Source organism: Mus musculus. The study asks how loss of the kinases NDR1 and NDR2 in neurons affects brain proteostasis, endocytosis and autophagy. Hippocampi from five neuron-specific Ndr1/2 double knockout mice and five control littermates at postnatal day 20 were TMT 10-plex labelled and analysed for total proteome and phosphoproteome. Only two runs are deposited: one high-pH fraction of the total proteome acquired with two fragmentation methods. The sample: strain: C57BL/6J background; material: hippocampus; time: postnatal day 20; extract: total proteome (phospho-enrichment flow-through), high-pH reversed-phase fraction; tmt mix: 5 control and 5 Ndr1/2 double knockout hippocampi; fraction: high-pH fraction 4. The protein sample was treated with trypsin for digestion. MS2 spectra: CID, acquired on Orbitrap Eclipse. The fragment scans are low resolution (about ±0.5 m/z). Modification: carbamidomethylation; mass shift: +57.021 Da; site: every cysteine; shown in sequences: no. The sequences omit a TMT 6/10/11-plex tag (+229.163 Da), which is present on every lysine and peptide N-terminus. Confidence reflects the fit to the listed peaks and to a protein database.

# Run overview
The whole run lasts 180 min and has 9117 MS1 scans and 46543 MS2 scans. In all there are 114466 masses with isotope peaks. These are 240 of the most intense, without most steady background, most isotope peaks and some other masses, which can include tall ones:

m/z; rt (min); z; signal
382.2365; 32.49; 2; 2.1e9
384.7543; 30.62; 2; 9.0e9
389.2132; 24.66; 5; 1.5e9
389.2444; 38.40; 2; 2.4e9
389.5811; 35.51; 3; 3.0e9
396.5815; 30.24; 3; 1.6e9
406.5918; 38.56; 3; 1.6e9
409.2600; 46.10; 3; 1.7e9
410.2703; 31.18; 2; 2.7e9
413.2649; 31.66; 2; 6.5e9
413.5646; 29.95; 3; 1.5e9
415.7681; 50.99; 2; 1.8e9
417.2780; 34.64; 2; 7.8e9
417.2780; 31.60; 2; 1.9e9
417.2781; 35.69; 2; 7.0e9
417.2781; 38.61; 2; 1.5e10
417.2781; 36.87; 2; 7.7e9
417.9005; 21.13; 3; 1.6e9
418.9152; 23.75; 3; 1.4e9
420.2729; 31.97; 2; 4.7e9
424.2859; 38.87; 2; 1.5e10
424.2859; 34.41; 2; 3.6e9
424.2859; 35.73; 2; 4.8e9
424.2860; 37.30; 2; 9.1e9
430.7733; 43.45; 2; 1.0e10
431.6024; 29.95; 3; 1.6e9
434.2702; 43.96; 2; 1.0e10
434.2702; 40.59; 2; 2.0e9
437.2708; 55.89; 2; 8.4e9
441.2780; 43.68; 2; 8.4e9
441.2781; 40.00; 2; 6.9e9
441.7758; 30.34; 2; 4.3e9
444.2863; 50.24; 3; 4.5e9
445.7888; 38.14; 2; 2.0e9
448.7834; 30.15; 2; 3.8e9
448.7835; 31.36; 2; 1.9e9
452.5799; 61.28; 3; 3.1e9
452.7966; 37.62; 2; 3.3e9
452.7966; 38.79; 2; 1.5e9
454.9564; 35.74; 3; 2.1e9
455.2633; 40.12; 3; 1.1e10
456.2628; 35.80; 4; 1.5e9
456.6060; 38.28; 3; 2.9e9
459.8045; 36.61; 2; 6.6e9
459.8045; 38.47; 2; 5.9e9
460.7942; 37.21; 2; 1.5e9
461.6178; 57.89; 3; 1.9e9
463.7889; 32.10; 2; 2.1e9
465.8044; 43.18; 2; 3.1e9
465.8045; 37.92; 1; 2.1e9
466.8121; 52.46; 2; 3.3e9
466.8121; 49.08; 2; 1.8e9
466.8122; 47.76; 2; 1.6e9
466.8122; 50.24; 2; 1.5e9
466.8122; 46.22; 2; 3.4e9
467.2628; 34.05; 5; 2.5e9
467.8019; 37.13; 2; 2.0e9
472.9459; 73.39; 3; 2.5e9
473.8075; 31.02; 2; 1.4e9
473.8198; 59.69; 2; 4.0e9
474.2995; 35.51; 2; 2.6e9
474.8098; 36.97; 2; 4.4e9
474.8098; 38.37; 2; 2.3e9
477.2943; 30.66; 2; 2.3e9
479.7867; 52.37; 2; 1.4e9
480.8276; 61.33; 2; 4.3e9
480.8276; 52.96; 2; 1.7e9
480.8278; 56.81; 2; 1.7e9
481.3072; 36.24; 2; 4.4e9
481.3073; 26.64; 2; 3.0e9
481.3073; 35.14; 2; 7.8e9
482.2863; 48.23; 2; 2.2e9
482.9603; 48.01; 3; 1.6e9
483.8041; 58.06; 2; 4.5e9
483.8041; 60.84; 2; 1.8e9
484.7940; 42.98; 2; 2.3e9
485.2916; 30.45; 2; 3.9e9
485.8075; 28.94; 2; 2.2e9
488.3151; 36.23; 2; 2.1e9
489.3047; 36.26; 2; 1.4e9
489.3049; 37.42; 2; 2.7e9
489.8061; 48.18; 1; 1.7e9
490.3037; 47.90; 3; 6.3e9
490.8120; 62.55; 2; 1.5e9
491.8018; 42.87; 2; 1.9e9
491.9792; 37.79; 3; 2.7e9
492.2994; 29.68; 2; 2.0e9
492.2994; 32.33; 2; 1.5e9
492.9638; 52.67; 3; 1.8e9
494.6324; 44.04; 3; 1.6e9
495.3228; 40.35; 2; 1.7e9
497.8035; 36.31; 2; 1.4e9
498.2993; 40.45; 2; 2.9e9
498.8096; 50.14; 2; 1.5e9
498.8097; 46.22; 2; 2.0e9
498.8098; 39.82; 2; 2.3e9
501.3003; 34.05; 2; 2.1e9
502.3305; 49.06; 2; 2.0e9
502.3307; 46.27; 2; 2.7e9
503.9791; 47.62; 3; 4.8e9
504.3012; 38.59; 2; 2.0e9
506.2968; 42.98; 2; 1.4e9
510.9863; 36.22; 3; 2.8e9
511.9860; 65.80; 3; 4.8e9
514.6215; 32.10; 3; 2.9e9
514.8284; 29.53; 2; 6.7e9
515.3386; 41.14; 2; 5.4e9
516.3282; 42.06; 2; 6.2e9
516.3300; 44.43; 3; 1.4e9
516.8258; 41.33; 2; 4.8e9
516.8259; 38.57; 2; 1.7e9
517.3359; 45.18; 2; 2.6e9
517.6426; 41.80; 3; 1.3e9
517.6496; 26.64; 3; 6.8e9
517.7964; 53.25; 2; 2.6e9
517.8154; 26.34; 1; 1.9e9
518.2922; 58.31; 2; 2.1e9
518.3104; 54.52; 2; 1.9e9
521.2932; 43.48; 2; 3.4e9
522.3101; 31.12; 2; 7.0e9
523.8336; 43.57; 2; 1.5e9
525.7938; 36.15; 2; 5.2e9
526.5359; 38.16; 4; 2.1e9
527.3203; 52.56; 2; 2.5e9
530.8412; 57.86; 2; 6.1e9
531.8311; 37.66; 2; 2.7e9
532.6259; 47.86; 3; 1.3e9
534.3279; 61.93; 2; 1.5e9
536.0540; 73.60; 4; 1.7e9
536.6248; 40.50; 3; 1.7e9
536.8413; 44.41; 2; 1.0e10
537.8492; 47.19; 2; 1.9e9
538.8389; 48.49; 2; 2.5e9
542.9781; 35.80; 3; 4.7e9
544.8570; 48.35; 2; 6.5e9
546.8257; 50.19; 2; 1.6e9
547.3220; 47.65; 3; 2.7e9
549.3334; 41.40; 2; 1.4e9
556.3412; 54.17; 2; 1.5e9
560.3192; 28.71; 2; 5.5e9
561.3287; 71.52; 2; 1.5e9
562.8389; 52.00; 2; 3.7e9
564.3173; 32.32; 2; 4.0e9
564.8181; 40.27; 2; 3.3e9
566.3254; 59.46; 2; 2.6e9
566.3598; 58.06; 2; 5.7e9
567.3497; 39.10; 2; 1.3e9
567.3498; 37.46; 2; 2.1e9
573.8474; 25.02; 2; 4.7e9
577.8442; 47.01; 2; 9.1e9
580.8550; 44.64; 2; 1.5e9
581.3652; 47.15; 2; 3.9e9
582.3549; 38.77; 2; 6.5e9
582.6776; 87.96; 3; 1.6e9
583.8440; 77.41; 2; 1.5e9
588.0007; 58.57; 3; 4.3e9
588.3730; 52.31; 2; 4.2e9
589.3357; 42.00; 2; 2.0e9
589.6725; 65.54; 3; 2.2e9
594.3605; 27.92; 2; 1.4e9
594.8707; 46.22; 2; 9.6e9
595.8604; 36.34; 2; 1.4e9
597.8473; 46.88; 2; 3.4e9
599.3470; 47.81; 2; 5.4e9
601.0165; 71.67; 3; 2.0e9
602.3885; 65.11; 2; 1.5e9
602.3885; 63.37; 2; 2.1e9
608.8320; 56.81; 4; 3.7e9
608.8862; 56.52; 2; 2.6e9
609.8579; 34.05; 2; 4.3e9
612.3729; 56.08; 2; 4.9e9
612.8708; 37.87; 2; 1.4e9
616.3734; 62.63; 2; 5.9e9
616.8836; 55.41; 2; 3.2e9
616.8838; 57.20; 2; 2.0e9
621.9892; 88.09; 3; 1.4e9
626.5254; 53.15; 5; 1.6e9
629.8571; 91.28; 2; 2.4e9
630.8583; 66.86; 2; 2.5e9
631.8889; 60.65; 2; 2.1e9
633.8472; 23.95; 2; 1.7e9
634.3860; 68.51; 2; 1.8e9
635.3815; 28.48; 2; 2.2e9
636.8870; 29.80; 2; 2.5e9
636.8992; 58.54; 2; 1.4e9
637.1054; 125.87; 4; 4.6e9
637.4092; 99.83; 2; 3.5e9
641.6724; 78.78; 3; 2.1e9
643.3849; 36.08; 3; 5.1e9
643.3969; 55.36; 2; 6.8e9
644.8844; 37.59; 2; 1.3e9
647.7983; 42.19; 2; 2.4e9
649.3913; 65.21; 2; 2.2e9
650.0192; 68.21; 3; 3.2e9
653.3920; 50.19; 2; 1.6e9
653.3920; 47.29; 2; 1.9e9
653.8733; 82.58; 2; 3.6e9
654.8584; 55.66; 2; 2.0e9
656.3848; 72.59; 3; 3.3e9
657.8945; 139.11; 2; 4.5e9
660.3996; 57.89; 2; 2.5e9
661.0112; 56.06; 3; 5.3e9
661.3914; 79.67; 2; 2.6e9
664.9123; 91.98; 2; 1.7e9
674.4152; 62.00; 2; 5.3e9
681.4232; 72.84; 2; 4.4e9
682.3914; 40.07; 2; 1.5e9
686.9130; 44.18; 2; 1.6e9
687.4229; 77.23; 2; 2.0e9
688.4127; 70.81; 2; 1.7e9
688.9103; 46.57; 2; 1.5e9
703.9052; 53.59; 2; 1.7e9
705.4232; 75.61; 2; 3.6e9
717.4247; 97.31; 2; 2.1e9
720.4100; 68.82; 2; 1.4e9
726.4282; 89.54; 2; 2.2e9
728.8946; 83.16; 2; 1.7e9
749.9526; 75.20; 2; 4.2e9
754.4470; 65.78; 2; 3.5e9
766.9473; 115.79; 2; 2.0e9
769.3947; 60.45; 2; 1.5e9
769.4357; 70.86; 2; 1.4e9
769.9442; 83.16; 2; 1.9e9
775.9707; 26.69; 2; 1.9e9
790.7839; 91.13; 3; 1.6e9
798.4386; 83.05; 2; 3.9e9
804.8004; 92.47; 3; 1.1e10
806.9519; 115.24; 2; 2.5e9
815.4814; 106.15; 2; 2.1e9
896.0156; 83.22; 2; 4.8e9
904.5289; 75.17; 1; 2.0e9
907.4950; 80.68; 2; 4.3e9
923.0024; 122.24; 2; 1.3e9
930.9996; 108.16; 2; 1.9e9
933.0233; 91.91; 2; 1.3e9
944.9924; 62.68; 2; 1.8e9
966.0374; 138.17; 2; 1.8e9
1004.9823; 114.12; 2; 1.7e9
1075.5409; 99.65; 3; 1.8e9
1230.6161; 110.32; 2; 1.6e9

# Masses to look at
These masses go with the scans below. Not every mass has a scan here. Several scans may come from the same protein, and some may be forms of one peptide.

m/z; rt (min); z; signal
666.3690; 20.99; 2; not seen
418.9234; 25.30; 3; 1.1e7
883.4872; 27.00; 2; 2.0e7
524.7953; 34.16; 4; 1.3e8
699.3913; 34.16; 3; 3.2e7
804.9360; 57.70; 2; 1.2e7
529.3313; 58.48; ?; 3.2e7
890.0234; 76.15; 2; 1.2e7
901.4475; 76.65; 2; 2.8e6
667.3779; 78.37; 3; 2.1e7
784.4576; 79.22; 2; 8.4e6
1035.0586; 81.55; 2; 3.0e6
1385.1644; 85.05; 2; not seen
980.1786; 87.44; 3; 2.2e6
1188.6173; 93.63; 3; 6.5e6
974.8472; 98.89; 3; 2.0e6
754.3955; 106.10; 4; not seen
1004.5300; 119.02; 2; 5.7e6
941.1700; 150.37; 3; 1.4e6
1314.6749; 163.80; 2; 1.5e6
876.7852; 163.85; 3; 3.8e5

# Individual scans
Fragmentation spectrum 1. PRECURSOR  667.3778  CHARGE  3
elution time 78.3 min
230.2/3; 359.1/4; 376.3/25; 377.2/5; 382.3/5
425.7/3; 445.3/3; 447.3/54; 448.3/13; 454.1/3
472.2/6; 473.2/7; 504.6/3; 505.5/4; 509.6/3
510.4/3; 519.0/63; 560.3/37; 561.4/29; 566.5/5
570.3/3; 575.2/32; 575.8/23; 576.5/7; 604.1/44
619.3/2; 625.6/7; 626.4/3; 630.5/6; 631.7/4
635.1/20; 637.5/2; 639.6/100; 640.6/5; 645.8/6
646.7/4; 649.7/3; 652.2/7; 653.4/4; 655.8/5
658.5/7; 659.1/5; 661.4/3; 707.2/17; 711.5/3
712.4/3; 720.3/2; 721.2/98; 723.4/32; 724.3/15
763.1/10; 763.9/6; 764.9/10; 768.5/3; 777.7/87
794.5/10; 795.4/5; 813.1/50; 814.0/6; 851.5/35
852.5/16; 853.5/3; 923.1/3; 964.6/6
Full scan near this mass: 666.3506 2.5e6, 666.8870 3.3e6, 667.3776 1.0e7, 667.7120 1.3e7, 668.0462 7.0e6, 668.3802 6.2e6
What each peak is:
- y1 +K, 376.3
- y2 +A, 447.3
- y3 +I, 560.3
- y4 +Y, 723.4
- y5 +A, 794.5
- y6 +G, 851.5
- y7 +I, 964.6
- y10++ +SGE, 619.3
- y13++ +PGH, 764.9
- b1 +E, 359.1
- b2 +I, 472.2
- b8++, 519.0
- b9++ +I, 575.2
- b10++ +G, 604.1
- b11++ +A, 639.6
- b12++ +Y, 721.2
- b13++ +I, 777.7
- b14++ +A, 813.1
- y1 isotope, 377.2
- y2 isotope, 448.3
- y4 isotope, 724.3
- y5 isotope, 795.4
- y6 isotope, 852.5
What it could be:
- EIPGHSGEIGAYIAK (secure, 99%)
Source protein: Protein piccolo (Pclo, Q9QYX7)

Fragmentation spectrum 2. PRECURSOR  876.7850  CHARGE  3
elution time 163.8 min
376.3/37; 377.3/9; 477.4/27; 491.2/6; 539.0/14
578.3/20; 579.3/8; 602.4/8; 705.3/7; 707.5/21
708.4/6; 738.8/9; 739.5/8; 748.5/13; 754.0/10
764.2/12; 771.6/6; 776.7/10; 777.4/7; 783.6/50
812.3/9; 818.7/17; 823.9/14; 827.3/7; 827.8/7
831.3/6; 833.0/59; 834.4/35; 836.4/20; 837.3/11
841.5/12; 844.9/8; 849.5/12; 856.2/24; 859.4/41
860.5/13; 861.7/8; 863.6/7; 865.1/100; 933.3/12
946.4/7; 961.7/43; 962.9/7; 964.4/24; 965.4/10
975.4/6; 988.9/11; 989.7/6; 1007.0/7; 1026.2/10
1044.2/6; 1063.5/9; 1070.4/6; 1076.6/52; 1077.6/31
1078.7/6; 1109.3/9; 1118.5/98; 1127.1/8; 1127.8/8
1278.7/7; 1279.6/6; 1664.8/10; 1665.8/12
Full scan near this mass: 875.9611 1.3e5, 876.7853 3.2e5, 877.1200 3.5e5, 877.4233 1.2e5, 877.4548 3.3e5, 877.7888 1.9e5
What each peak is:
- y1 +K, 376.3
- y2 +T, 477.4
- y3 +T, 578.3
- y4 +E, 707.5
- y5 +E, 836.4
- y6 +Q, 964.4
- y7 +V, 1063.5
- y12++, 776.7
- y13 +I, 1665.8
- b2 +FN, 491.2
- b7++, 539.0
- b9 +SD, 1278.7
- b12++ +SEA, 783.6
- b13 +V, 1664.8
- b13++, 833.0
- b15++ +QE, 961.7
- b16++ +E, 1026.2
- b11-H2O++, 738.8
- b13-H2O++, 823.9
- b7 or b17++, 1076.6
- y3 isotope, 579.3
- y4 isotope, 708.4
- y5 isotope, 837.3
- y6 isotope, 965.4
- b9 isotope, 1279.6
What it could be:
- FNPFDLISDSEAVQEETTK (secure, 99%)
Source protein: Protein piccolo (Pclo, Q9QYX7)

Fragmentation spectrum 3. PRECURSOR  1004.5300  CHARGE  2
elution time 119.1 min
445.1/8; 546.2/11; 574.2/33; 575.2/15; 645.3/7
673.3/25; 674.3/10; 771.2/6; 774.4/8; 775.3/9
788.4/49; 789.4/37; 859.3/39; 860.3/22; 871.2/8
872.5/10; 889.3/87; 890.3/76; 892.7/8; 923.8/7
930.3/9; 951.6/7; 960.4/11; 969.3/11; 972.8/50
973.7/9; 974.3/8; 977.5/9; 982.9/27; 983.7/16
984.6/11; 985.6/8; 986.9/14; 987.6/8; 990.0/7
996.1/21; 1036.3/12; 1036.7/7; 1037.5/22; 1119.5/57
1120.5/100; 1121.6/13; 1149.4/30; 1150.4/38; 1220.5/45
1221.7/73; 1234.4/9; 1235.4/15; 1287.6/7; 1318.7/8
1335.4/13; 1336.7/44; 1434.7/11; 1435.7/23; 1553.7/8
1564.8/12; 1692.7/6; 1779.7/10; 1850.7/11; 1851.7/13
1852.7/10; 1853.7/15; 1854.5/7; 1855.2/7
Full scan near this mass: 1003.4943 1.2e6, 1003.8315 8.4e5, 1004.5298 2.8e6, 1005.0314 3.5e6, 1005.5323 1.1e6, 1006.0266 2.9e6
What each peak is:
- y7, 788.4
- y8 +A, 859.3
- y10 +FL, 1119.5
- y12 +TD, 1335.4
- y13 +V, 1434.7
- b2 +SQ, 445.1
- b3 +E, 574.2
- b4 +V, 673.3
- b5 +T, 774.4
- b6 +D, 889.3
- b7 +F, 1036.3
- b8 +L, 1149.4
- b9 +A, 1220.5
- y7-NH3, 771.2
- y12-NH3, 1318.7
- b6-H2O, 871.2
- a3, 546.2
- a4, 645.3
- b3 isotope, 575.2
- b4 isotope, 674.3
- y8 isotope, 860.3
What it could be:
- SQEVTDFLAPLQTSSR (secure, 99%)
Source protein: Protein piccolo (Pclo, Q9QYX7)

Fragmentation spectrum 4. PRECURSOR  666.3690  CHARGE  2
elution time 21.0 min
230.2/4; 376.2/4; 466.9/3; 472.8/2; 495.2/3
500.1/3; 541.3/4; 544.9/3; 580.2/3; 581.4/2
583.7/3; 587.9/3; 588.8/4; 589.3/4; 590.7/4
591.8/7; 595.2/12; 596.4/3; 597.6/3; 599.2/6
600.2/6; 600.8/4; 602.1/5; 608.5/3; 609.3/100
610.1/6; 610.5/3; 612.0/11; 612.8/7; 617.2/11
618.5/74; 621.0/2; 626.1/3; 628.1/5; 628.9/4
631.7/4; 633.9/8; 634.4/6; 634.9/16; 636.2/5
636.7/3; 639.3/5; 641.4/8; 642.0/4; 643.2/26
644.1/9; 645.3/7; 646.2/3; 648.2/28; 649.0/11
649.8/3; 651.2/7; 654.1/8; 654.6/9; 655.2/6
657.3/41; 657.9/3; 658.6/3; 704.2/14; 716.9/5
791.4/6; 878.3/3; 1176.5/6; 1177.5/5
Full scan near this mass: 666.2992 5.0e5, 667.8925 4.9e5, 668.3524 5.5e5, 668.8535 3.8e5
What each peak is:
- y1 +K, 376.2
- y5, 704.2
- y6 +S, 791.4
- b3 +SHS, 541.3
- y4-H2O, 589.3
- precursor-H2O++, 657.3
What it could be:
- SHSSPGSSK (probable, 90%)
Source protein: Protein piccolo (Pclo, Q9QYX7)

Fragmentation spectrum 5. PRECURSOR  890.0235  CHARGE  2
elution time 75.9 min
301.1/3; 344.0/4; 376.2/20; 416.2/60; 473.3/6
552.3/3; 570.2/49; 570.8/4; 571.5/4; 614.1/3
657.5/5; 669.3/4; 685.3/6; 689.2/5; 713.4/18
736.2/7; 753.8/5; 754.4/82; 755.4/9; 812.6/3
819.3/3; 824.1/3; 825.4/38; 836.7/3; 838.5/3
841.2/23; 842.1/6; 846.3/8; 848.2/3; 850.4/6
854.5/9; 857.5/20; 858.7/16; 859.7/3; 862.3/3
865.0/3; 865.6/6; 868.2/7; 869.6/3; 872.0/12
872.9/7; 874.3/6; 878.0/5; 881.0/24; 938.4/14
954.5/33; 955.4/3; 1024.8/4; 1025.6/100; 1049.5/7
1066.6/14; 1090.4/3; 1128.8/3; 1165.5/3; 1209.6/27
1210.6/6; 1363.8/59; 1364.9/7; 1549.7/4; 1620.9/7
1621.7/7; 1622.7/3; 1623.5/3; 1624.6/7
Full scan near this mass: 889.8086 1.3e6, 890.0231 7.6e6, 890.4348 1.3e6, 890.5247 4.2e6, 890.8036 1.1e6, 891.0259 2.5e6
What each peak is:
- y1 +K, 376.2
- y2 +P, 473.3
- y3 +P, 570.2
- y4 +S, 657.5
- y5 +P, 754.4
- y6 +A, 825.4
- y7 +L, 938.4
- y8 +Q, 1066.6
- y9 +V, 1165.5
- y11 +PT, 1363.8
- b1 +A, 301.1
- b2 +D, 416.2
- b5 +PTV, 713.4
- b6 +Q, 841.2
- b7 +L, 954.5
- b8 +A, 1025.6
- b10 +PS, 1209.6
- y3-H2O, 552.3
- y8-NH3, 1049.5
- precursor-H2O++, 881.0
- y5 isotope, 755.4
- b6 isotope, 842.1
- b7 isotope, 955.4
- b10 isotope, 1210.6
- y11 isotope, 1364.9
What it could be:
- ADPTVQLAPSPPK (secure, 99%)
Source protein: Protein piccolo (Pclo, Q9QYX7)

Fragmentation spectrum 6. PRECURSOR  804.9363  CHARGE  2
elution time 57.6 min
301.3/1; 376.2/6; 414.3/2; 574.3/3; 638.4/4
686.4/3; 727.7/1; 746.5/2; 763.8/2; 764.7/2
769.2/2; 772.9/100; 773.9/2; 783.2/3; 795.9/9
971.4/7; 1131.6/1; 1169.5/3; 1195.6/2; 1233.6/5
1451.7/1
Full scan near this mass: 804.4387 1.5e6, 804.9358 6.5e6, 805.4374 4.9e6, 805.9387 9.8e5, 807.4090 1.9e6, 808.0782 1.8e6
What each peak is:
- y1 +K, 376.2
- y3 +M(+15.99)D, 638.4
- y9, 1195.6
- b1 +A, 301.3
- b2 +I, 414.3
- b5 +SGQ, 686.4
- b8 +LGD, 971.4
- b10 +M(+15.99)D, 1233.6
- precursor-H2O++, 795.9
What it could be:
- AISGQLGDM(+15.99)DK (secure, 99%)
Source protein: Protein piccolo (Pclo, Q9QYX7)

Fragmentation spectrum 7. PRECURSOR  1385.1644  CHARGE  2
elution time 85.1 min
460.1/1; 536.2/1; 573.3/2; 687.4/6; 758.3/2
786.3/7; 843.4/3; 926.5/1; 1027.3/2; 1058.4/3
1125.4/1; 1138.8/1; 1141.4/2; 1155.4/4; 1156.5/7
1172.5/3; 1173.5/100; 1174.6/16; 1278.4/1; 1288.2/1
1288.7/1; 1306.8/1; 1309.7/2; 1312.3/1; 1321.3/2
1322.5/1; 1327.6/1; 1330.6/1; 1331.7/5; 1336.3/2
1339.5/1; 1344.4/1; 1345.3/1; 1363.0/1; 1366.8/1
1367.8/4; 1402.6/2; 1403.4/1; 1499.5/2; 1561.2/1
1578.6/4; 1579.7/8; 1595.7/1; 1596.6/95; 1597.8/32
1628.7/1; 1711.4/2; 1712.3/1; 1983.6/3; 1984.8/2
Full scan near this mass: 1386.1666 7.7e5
What each peak is:
- y2 +CK, 536.2
- y6, 1027.3
- y7 +N, 1141.4
- y9 +NF, 1402.6
- y10 +P, 1499.5
- y11 +P, 1596.6
- b2 +TE, 460.1
- b3 +L, 573.3
- b4 +N, 687.4
- b5 +V, 786.3
- b6 +G, 843.4
- b8 +SQ, 1058.4
- b9 +D, 1173.5
- b11 +PP, 1367.8
- b13 +NF, 1628.7
- y11-H2O, 1578.6
- y11-NH3, 1579.7
- b9-NH3, 1156.5
- b9 isotope, 1174.6
- y9 isotope, 1403.4
- y11 isotope, 1597.8
What it could be:
- TELNVGSQDPPNFNTCTECK (secure, 99%)
Source protein: Protein piccolo (Pclo, Q9QYX7)

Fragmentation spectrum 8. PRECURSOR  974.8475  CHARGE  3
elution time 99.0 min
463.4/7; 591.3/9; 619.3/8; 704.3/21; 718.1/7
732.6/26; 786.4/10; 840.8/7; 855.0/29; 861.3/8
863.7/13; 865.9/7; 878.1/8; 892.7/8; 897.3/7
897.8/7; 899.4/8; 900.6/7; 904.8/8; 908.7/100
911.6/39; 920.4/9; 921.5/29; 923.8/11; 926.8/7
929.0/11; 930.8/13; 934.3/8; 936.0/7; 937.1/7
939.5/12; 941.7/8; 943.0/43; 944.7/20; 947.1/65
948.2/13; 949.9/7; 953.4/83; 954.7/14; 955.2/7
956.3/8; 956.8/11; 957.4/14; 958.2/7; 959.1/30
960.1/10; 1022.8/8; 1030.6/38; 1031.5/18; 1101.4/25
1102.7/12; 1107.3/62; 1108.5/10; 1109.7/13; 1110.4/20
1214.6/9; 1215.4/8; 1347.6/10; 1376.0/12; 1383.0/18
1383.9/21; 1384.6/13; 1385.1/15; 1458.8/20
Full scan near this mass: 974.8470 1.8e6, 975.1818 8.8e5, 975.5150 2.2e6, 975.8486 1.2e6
What each peak is:
- y2 +SK, 463.4
- y3 +Q, 591.3
- y4 +L, 704.3
- y7 +PND, 1030.6
- y8 +A, 1101.4
- y9 +L, 1214.6
- y11 +PF, 1458.8
- y12++ +K, 908.7
- b3 +MEE, 619.3
- b4 +V, 718.1
- b5 +C, 878.1
- b8 +GGD, 1107.3
- b12++, 911.6
- b13++ +A, 947.1
- b16++ +PND, 1110.4
- y12-H2O++, 899.4
- b11++ or y19+++, 855.0
- y7 isotope, 1031.5
- b8 isotope, 1108.5
- y9 isotope, 1215.4
What it could be:
- MEEVCGGDKPFLAPNDLQSK (secure, 99%)
Source protein: Atlastin-1 (Atl1, Q8BH66)

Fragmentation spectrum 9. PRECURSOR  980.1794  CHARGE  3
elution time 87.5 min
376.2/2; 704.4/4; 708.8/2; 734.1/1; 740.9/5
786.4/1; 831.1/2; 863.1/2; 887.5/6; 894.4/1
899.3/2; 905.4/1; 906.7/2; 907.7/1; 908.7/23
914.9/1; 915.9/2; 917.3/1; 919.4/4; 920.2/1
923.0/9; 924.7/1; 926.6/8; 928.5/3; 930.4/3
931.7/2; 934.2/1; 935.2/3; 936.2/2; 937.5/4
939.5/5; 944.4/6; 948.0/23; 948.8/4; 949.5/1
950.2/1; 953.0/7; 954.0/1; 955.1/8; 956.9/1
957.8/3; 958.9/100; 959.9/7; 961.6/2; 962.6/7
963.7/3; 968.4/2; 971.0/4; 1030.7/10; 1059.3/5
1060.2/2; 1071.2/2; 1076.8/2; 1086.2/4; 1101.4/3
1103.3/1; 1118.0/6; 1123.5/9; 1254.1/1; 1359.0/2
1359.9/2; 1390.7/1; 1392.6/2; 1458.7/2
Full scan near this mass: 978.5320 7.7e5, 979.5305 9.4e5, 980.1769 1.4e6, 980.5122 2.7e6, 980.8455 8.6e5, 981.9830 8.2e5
Against scan 8, the neutral mass is about 16.00 Da heavier. The peaks in common include scan 8's y4, y7, y8, y11 and y12++. Shifted by that mass, divided by the ion's charge: scan 8's b8 to 1123.5, b12++ to 919.4, b13++ to 955.1, b16++ to 1118.0.
What each peak is:
- y1 +K, 376.2
- y4 +LQS, 704.4
- y7 +PND, 1030.7
- y8 +A, 1101.4
- y11 +PFL, 1458.7
- y12++ +K, 908.7
- b8, 1123.5
- b9++ +K, 740.9
- b12++ +PFL, 919.4
- b13++ +A, 955.1
- b16++ +PND, 1118.0
What it could be:
- M(+15.99)EEVCGGDKPFLAPNDLQSK (secure, 99%)
Source protein: Atlastin-1 (Atl1, Q8BH66)

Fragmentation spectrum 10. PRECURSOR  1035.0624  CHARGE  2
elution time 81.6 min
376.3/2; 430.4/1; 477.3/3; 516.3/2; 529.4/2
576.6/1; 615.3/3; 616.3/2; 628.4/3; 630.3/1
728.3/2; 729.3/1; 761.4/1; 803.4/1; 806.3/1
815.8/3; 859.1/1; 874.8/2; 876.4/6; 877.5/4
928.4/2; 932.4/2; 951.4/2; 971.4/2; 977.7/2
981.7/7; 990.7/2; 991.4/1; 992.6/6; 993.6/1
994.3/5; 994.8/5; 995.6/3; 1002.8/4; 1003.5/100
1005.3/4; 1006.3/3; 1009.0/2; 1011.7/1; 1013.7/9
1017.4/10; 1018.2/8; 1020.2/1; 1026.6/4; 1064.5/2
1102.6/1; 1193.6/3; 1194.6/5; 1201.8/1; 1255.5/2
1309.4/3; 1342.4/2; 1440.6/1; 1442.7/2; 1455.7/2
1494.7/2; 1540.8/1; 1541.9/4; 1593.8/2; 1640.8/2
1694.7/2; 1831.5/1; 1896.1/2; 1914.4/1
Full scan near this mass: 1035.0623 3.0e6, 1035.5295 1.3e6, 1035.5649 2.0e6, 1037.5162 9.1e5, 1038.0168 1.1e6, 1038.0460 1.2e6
What each peak is:
- y1 +K, 376.3
- y2 +T, 477.3
- y7, 977.7
- b3 +TVV, 529.4
- b7, 1005.3
- b7 isotope, 1006.3
What it could be:
- TVVTMDESTSNVVTK (probable, 90%)
Source protein: Protein piccolo (Pclo, Q9QYX7)

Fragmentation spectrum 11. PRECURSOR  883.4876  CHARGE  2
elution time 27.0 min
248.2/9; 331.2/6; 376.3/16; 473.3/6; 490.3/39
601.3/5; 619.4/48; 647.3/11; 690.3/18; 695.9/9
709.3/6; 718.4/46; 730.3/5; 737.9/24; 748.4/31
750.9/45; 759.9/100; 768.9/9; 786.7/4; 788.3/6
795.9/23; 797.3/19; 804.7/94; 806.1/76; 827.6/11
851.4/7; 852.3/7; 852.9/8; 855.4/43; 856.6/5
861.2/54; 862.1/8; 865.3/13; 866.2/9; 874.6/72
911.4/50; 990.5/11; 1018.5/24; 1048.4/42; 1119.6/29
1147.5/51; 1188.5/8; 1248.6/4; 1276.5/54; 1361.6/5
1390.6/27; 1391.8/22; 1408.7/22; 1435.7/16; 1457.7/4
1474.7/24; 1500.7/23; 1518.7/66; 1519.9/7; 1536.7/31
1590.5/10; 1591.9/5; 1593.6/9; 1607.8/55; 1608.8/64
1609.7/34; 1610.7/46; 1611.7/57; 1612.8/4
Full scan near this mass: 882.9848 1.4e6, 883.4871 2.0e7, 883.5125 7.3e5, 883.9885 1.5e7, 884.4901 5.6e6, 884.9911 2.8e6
What each peak is: no assignments
What it could be: no reliable match

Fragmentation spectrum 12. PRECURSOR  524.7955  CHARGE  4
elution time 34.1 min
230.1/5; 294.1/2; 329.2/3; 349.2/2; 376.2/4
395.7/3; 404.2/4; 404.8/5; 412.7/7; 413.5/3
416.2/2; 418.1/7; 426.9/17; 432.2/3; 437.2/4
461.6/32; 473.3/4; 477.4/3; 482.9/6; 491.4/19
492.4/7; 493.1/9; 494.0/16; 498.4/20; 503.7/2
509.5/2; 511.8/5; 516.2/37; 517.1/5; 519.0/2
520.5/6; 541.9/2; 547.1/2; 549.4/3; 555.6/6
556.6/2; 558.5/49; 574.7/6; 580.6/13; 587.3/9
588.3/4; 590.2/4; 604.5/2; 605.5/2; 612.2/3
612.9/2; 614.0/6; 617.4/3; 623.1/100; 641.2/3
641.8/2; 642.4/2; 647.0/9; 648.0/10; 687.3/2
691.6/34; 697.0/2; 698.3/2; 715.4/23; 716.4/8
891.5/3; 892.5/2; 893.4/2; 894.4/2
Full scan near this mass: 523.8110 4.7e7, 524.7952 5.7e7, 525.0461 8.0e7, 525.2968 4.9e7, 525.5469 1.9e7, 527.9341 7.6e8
What each peak is:
- y1 +K, 376.2
- y6++, 494.0
- y7++ +E, 558.5
- y8++ +E, 623.1
- y9++ +H, 691.6
- y9+++, 461.6
- b1 +V, 329.2
- b2 +S, 416.2
- b3 +G, 473.3
- b4 +N, 587.3
- b5 +Q, 715.4
- b6++ +H, 426.9
- b7++ +E, 491.4
- b4 isotope, 588.3
- b5 isotope, 716.4
What it could be:
- VSGNQHEELQNVRK (secure, 99%)
Source protein: Atlastin-1 (Atl1, Q8BH66)

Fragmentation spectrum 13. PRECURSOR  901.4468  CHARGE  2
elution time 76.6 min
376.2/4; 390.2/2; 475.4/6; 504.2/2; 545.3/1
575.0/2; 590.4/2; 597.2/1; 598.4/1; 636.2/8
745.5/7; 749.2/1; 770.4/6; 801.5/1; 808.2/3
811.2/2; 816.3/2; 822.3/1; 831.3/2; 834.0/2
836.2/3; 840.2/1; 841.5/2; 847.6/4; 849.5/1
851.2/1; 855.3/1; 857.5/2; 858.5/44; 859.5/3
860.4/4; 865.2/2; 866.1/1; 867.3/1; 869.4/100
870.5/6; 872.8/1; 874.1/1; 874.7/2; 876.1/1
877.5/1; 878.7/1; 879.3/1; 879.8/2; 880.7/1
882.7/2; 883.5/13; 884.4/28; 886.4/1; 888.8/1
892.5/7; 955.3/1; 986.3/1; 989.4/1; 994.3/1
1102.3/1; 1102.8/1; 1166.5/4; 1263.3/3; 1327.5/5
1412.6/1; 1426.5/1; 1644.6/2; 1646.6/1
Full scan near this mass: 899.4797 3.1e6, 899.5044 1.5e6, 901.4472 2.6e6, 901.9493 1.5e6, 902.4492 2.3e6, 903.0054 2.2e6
What each peak is:
- y1 +K, 376.2
- y2 +V, 475.4
- y9, 1166.5
- b3 +CMD, 636.2
- b5 +LS, 836.2
- b10, 1327.5
- precursor-H2O++, 892.5
What it could be:
- CMDLSASAM(+15.99)DVK (probable, 90%)
Source protein: Protein piccolo (Pclo, Q9QYX7)

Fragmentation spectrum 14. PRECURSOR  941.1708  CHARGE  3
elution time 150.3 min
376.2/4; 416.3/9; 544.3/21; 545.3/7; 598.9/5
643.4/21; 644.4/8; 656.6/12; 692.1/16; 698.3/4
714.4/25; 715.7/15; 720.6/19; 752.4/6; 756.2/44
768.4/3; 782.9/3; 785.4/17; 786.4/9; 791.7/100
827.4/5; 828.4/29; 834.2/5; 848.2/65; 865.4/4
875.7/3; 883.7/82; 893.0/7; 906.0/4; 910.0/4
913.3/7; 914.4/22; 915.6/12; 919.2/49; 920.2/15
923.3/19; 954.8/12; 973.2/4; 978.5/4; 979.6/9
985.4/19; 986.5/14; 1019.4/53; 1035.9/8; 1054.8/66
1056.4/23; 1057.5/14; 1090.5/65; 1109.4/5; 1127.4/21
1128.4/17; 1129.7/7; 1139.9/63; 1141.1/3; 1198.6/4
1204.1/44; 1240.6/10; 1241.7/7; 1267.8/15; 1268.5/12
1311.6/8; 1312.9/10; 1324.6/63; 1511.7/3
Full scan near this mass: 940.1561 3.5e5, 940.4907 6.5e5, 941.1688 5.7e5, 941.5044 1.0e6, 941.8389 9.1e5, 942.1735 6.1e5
What each peak is:
- y3 +QLR, 416.3
- y4 +Q, 544.3
- y5 +V, 643.4
- y6 +A, 714.4
- y7 +A, 785.4
- y8 +E, 914.4
- y9 +A, 985.4
- y10 +A, 1056.4
- y11 +A, 1127.4
- y12 +I, 1240.6
- b9++, 598.9
- b14++, 791.7
- b15++ +I, 848.2
- b16++ +A, 883.7
- b17++ +A, 919.2
- b18++ +A, 954.8
- b19++ +E, 1019.4
- b20++ +A, 1054.8
- b21++ +A, 1090.5
- b22++ +V, 1139.9
- b23++ +Q, 1204.1
- b24++ +Q, 1267.8
- b25++ +L, 1324.6
- y7-NH3, 768.4
- b5-H2O, 698.3
- b17-H2O++, 910.0
- y13++ or b10++, 656.6
- y14++ or b11++, 692.1
- y15++ or b12++, 720.6
- y16++ or b13++, 756.2
- b10 or y13, 1311.6
- y4 isotope, 545.3
- y5 isotope, 644.4
- y7 isotope, 786.4
- y8 isotope, 915.6
- y9 isotope, 986.5
- y10 isotope, 1057.5
- y11 isotope, 1128.4
- y12 isotope, 1241.7
What it could be:
- TSVAQTHLEDAGAAIAAAEAAVQQLR (secure, 99%)
Source protein: Protein piccolo (Pclo, Q9QYX7)

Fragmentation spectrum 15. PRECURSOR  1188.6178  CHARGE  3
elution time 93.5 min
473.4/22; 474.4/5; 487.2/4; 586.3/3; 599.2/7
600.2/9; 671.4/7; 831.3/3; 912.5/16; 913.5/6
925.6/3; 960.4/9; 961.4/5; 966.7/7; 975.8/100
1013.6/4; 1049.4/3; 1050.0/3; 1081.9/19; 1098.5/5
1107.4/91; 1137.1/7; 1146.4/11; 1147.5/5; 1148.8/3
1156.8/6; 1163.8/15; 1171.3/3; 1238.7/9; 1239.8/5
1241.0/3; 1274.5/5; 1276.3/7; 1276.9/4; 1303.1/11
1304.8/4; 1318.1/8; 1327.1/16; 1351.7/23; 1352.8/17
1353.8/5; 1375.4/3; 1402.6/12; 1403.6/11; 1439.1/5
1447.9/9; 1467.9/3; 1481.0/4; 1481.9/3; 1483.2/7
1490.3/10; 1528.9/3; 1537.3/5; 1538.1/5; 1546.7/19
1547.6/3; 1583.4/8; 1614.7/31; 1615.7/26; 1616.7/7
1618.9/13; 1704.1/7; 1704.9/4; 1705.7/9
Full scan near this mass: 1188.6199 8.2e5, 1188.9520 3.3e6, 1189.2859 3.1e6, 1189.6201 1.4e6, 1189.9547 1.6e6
What each peak is:
- y2 +PK, 473.4
- y3 +L, 586.3
- y6 +PQT, 912.5
- y7 +T, 1013.6
- y10 +PGA, 1238.7
- y11 +L, 1351.7
- y18++, 1081.9
- y22++, 1303.1
- y25++ +ACE, 1483.2
- b3 +VAS, 487.2
- b4 +L, 600.2
- b5 +A, 671.4
- b6 +C, 831.3
- b7 +E, 960.4
- b9 +GE, 1146.4
- b10 +Q, 1274.5
- b11 +Q, 1402.6
- b13 +PD, 1614.7
- b17++, 1049.4
- b18++ +D, 1107.4
- b19++ +L, 1163.8
- b23++, 1327.1
- b25++ +PQ, 1439.1
- b27++ +TL, 1546.7
- b27-H2O++, 1537.3
- y16++ or b16-H2O++, 975.8
- b23-NH3++ or b23-H2O++, 1318.1
- y2 isotope, 474.4
- y6 isotope, 913.5
- b7 isotope, 961.4
- b9 isotope, 1147.5
- y10 isotope, 1239.8
- y11 isotope, 1352.8
- b11 isotope, 1403.6
- b13 isotope, 1615.7
What it could be:
- VASLACEGEQQPDTRPEDLPGATPQTLPK (secure, 99%)
Source protein: Protein piccolo (Pclo, Q9QYX7)

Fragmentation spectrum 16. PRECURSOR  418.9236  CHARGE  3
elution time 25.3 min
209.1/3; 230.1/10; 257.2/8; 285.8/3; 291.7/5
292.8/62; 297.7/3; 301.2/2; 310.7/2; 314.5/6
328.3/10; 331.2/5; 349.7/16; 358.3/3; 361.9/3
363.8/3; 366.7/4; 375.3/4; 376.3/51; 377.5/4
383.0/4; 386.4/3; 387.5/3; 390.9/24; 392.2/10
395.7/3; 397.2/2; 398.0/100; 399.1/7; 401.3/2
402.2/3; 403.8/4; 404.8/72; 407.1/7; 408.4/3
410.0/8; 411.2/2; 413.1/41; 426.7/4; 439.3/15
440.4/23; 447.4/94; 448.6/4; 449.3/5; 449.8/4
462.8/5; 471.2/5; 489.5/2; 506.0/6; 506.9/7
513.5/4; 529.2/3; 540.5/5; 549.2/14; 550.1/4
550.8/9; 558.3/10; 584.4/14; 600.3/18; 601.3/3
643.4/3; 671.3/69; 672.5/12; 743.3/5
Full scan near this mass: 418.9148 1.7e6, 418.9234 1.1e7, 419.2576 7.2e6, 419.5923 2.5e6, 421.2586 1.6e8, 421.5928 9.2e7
What each peak is:
- y1 +K, 376.3
- y2 +A, 447.4
- y3 +H, 584.4
- y3++, 292.8
- y4++ +A, 328.3
- b1 +T, 331.2
- b3 +PT, 529.2
- b4 +A, 600.3
- b5 +A, 671.3
- b6++ +H, 404.8
- b7++ +A, 440.4
- precursor-H2O+++, 413.1
- y1 isotope, 377.5
- b4 isotope, 601.3
- b5 isotope, 672.5
What it could be:
- TPTAAHAK (secure, 99%)
Source protein: Protein piccolo (Pclo, Q9QYX7)

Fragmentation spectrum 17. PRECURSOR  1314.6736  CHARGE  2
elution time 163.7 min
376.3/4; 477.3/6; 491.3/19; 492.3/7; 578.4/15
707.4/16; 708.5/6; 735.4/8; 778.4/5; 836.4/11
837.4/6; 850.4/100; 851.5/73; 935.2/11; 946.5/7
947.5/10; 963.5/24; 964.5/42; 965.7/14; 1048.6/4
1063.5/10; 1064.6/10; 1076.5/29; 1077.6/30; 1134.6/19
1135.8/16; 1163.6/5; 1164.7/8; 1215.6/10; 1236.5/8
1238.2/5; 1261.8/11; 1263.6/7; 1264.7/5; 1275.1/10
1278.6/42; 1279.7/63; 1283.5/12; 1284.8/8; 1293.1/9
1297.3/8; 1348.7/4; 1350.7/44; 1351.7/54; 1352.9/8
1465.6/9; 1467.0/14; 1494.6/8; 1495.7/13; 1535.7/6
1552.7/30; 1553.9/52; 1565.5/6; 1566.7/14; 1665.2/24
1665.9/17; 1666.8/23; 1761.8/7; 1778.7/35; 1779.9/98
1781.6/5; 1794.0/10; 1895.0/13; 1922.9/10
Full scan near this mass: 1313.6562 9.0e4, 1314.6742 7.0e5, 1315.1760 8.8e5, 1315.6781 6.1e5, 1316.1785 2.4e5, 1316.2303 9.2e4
Same neutral mass as scan 2, in a different charge state and at about the same time. The peaks in common include that scan's b9, y1, y2, y3, y4, y5, y6 and y7.
What each peak is:
- y1 +K, 376.3
- y2 +T, 477.3
- y3 +T, 578.4
- y4 +E, 707.4
- y5 +E, 836.4
- y6 +Q, 964.5
- y7 +V, 1063.5
- y8 +A, 1134.6
- y9 +E, 1263.6
- y10 +S, 1350.7
- y11 +D, 1465.6
- y12 +S, 1552.7
- y14 +LI, 1778.7
- b2 +FN, 491.3
- b4 +PF, 735.4
- b5 +D, 850.4
- b6 +L, 963.5
- b7 +I, 1076.5
- b8 +S, 1163.6
- b9 +D, 1278.6
- b11 +SE, 1494.6
- y12-NH3, 1535.7
- y14-NH3, 1761.8
- b10-NH3, 1348.7
- a7, 1048.6
- y6-NH3 or y15++, 947.5
- b2 isotope, 492.3
- y4 isotope, 708.5
- y5 isotope, 837.4
- y6 isotope, 965.7
- y9 isotope, 1264.7
What it could be:
- FNPFDLISDSEAVQEETTK (secure, 99%)
Source protein: Protein piccolo (Pclo, Q9QYX7)

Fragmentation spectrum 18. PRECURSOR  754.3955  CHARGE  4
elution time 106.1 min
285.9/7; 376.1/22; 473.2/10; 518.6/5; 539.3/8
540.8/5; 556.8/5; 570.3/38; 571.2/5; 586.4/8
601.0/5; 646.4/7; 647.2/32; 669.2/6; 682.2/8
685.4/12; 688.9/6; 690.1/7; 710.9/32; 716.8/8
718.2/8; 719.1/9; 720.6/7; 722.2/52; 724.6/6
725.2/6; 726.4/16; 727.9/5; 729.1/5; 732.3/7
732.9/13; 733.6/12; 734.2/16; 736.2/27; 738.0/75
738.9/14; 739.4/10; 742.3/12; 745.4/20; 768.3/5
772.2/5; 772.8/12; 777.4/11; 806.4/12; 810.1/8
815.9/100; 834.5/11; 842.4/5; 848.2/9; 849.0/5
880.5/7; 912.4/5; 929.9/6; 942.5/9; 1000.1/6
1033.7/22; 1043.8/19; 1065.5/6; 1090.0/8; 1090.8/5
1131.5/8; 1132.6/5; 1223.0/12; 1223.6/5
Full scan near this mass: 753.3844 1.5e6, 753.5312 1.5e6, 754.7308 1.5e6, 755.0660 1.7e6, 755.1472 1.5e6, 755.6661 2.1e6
What each peak is:
- y1 +K, 376.1
- y2 +P, 473.2
- y3 +P, 570.3
- y12++, 834.5
- y14++ +SE, 942.5
- y15++ +D, 1000.1
- y16++ +S, 1043.8
- b4, 685.4
- b8, 1131.5
- b16++, 1033.7
- b17++ +L, 1090.0
- b18+++ +H, 772.8
- b19+++ +E, 815.9
- b20+++ +P, 848.2
- b11-H2O++, 722.2
- y11++ or y18+++, 777.4
- b19++ or y19++, 1223.0
- b8 isotope, 1132.6
What it could be:
- LDLNMLSDSENPQHLELHEPPK (secure, 99%)
Source protein: Protein piccolo (Pclo, Q9QYX7)

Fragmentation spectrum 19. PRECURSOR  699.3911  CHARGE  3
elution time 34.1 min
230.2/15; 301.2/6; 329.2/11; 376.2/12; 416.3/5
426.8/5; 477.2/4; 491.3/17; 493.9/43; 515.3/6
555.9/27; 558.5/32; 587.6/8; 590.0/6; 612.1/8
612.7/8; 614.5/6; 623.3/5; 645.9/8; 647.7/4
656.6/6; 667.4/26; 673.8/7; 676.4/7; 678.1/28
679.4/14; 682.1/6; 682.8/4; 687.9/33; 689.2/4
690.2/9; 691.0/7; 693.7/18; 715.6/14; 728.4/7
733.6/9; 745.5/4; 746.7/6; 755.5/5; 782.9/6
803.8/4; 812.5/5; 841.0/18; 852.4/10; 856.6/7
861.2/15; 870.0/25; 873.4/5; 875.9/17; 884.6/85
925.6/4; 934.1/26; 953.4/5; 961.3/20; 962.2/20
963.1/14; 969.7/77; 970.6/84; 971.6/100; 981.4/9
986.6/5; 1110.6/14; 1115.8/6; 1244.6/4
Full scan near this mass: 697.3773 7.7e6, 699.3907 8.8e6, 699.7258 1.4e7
Same neutral mass as scan 12, in a different charge state and at about the same time. The peaks in common include scan 12's b2, b4, b5, b6++, b7++, y1, y6++ and y7++.
What each peak is:
- y1 +K, 376.2
- y4 +NVR, 745.5
- y6 +LQ, 986.6
- y6++, 493.9
- y7 +E, 1115.8
- y7++, 558.5
- y8 +E, 1244.6
- y10++ +QH, 755.5
- y11++ +N, 812.5
- y12++ +G, 841.0
- y13++ +S, 884.6
- b1 +V, 329.2
- b2 +S, 416.3
- b4 +GN, 587.6
- b5 +Q, 715.6
- b6 +H, 852.4
- b6++, 426.8
- b7 +E, 981.4
- b7++, 491.3
- b8 +E, 1110.6
- b8++, 555.9
- b9++ +L, 612.1
- b10++ +Q, 676.4
- b11++ +N, 733.6
- b12++ +V, 782.9
- b13++ +R, 861.2
- y4-NH3, 728.4
- y5-NH3, 856.6
- y6-NH3, 969.7
- b10-H2O++, 667.4
- a1, 301.2
- precursor-H2O+++, 693.7
What it could be:
- VSGNQHEELQNVRK (secure, 99%)
Source protein: Atlastin-1 (Atl1, Q8BH66)

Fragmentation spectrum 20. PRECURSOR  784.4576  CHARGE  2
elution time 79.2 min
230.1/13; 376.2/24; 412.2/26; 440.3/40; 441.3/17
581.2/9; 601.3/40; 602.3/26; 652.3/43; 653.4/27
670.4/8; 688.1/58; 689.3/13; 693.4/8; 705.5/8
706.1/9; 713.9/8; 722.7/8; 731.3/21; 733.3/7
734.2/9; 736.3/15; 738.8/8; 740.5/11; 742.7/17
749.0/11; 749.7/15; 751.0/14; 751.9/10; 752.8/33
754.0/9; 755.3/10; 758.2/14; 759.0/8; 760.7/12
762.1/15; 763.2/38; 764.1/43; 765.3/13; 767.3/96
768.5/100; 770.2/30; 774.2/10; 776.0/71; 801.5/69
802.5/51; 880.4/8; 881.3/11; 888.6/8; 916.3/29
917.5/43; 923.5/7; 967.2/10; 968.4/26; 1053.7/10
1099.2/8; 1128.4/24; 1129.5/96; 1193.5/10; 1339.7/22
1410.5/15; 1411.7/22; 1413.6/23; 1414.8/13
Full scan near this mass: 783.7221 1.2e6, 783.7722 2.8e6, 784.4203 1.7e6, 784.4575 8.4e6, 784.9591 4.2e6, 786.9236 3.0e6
What each peak is:
- y1 +K, 376.2
- y3 +PQ, 601.3
- y4 +S, 688.1
- y5 +I, 801.5
- y6 +D, 916.3
- y8 +PD, 1128.4
- b2 +PL, 440.3
- b4 +PD, 652.3
- b5 +D, 767.3
- b6 +I, 880.4
- y4-H2O, 670.4
- a2, 412.2
- y4 isotope, 689.3
What it could be:
- PLPDDISPQK (secure, 99%)
Source protein: Protein piccolo (Pclo, Q9QYX7)

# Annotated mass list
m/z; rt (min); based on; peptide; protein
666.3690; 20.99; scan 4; SHSSPGSSK; Pclo
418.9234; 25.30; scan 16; TPTAAHAK; Pclo
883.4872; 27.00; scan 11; no label; -
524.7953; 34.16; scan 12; VSGNQHEELQNVRK; Atl1
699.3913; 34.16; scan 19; VSGNQHEELQNVRK; Atl1
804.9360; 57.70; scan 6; AISGQLGDM(+15.99)DK; Pclo
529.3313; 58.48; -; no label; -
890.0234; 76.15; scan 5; ADPTVQLAPSPPK; Pclo
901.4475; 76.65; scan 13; CMDLSASAM(+15.99)DVK; Pclo
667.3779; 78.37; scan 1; EIPGHSGEIGAYIAK; Pclo
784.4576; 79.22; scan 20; PLPDDISPQK; Pclo
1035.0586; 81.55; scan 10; TVVTMDESTSNVVTK; Pclo
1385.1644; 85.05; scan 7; TELNVGSQDPPNFNTCTECK; Pclo
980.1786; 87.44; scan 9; M(+15.99)EEVCGGDKPFLAPNDLQSK; Atl1
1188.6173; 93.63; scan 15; VASLACEGEQQPDTRPEDLPGATPQTLPK; Pclo
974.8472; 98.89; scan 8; MEEVCGGDKPFLAPNDLQSK; Atl1
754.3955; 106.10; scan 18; LDLNMLSDSENPQHLELHEPPK; Pclo
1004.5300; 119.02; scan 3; SQEVTDFLAPLQTSSR; Pclo
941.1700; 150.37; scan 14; TSVAQTHLEDAGAAIAAAEAAVQQLR; Pclo
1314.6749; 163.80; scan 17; FNPFDLISDSEAVQEETTK; Pclo
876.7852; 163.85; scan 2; FNPFDLISDSEAVQEETTK; Pclo

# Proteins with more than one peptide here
- Scans 1, 2, 3, 4, 5, 6, 7, 10, 13, 14, 15, 16, 17, 18 and 20: 14 peptides of Protein piccolo (Pclo, Q9QYX7). These scans cover residues 170-188, 1002-1021, 1052-1062, 1086-1093, 1217-1245, 2672-2683, 2836-2850, 3536-3548, 3576-3585, 4016-4031, 4450-4464, 4516-4537, 4803-4811 and 4830-4855 of its 5068 residues.
- Scans 8, 9, 12 and 19: 2 peptides of Atlastin-1 (Atl1, Q8BH66). These scans cover residues 242-255 and 371-390 of its 558 residues.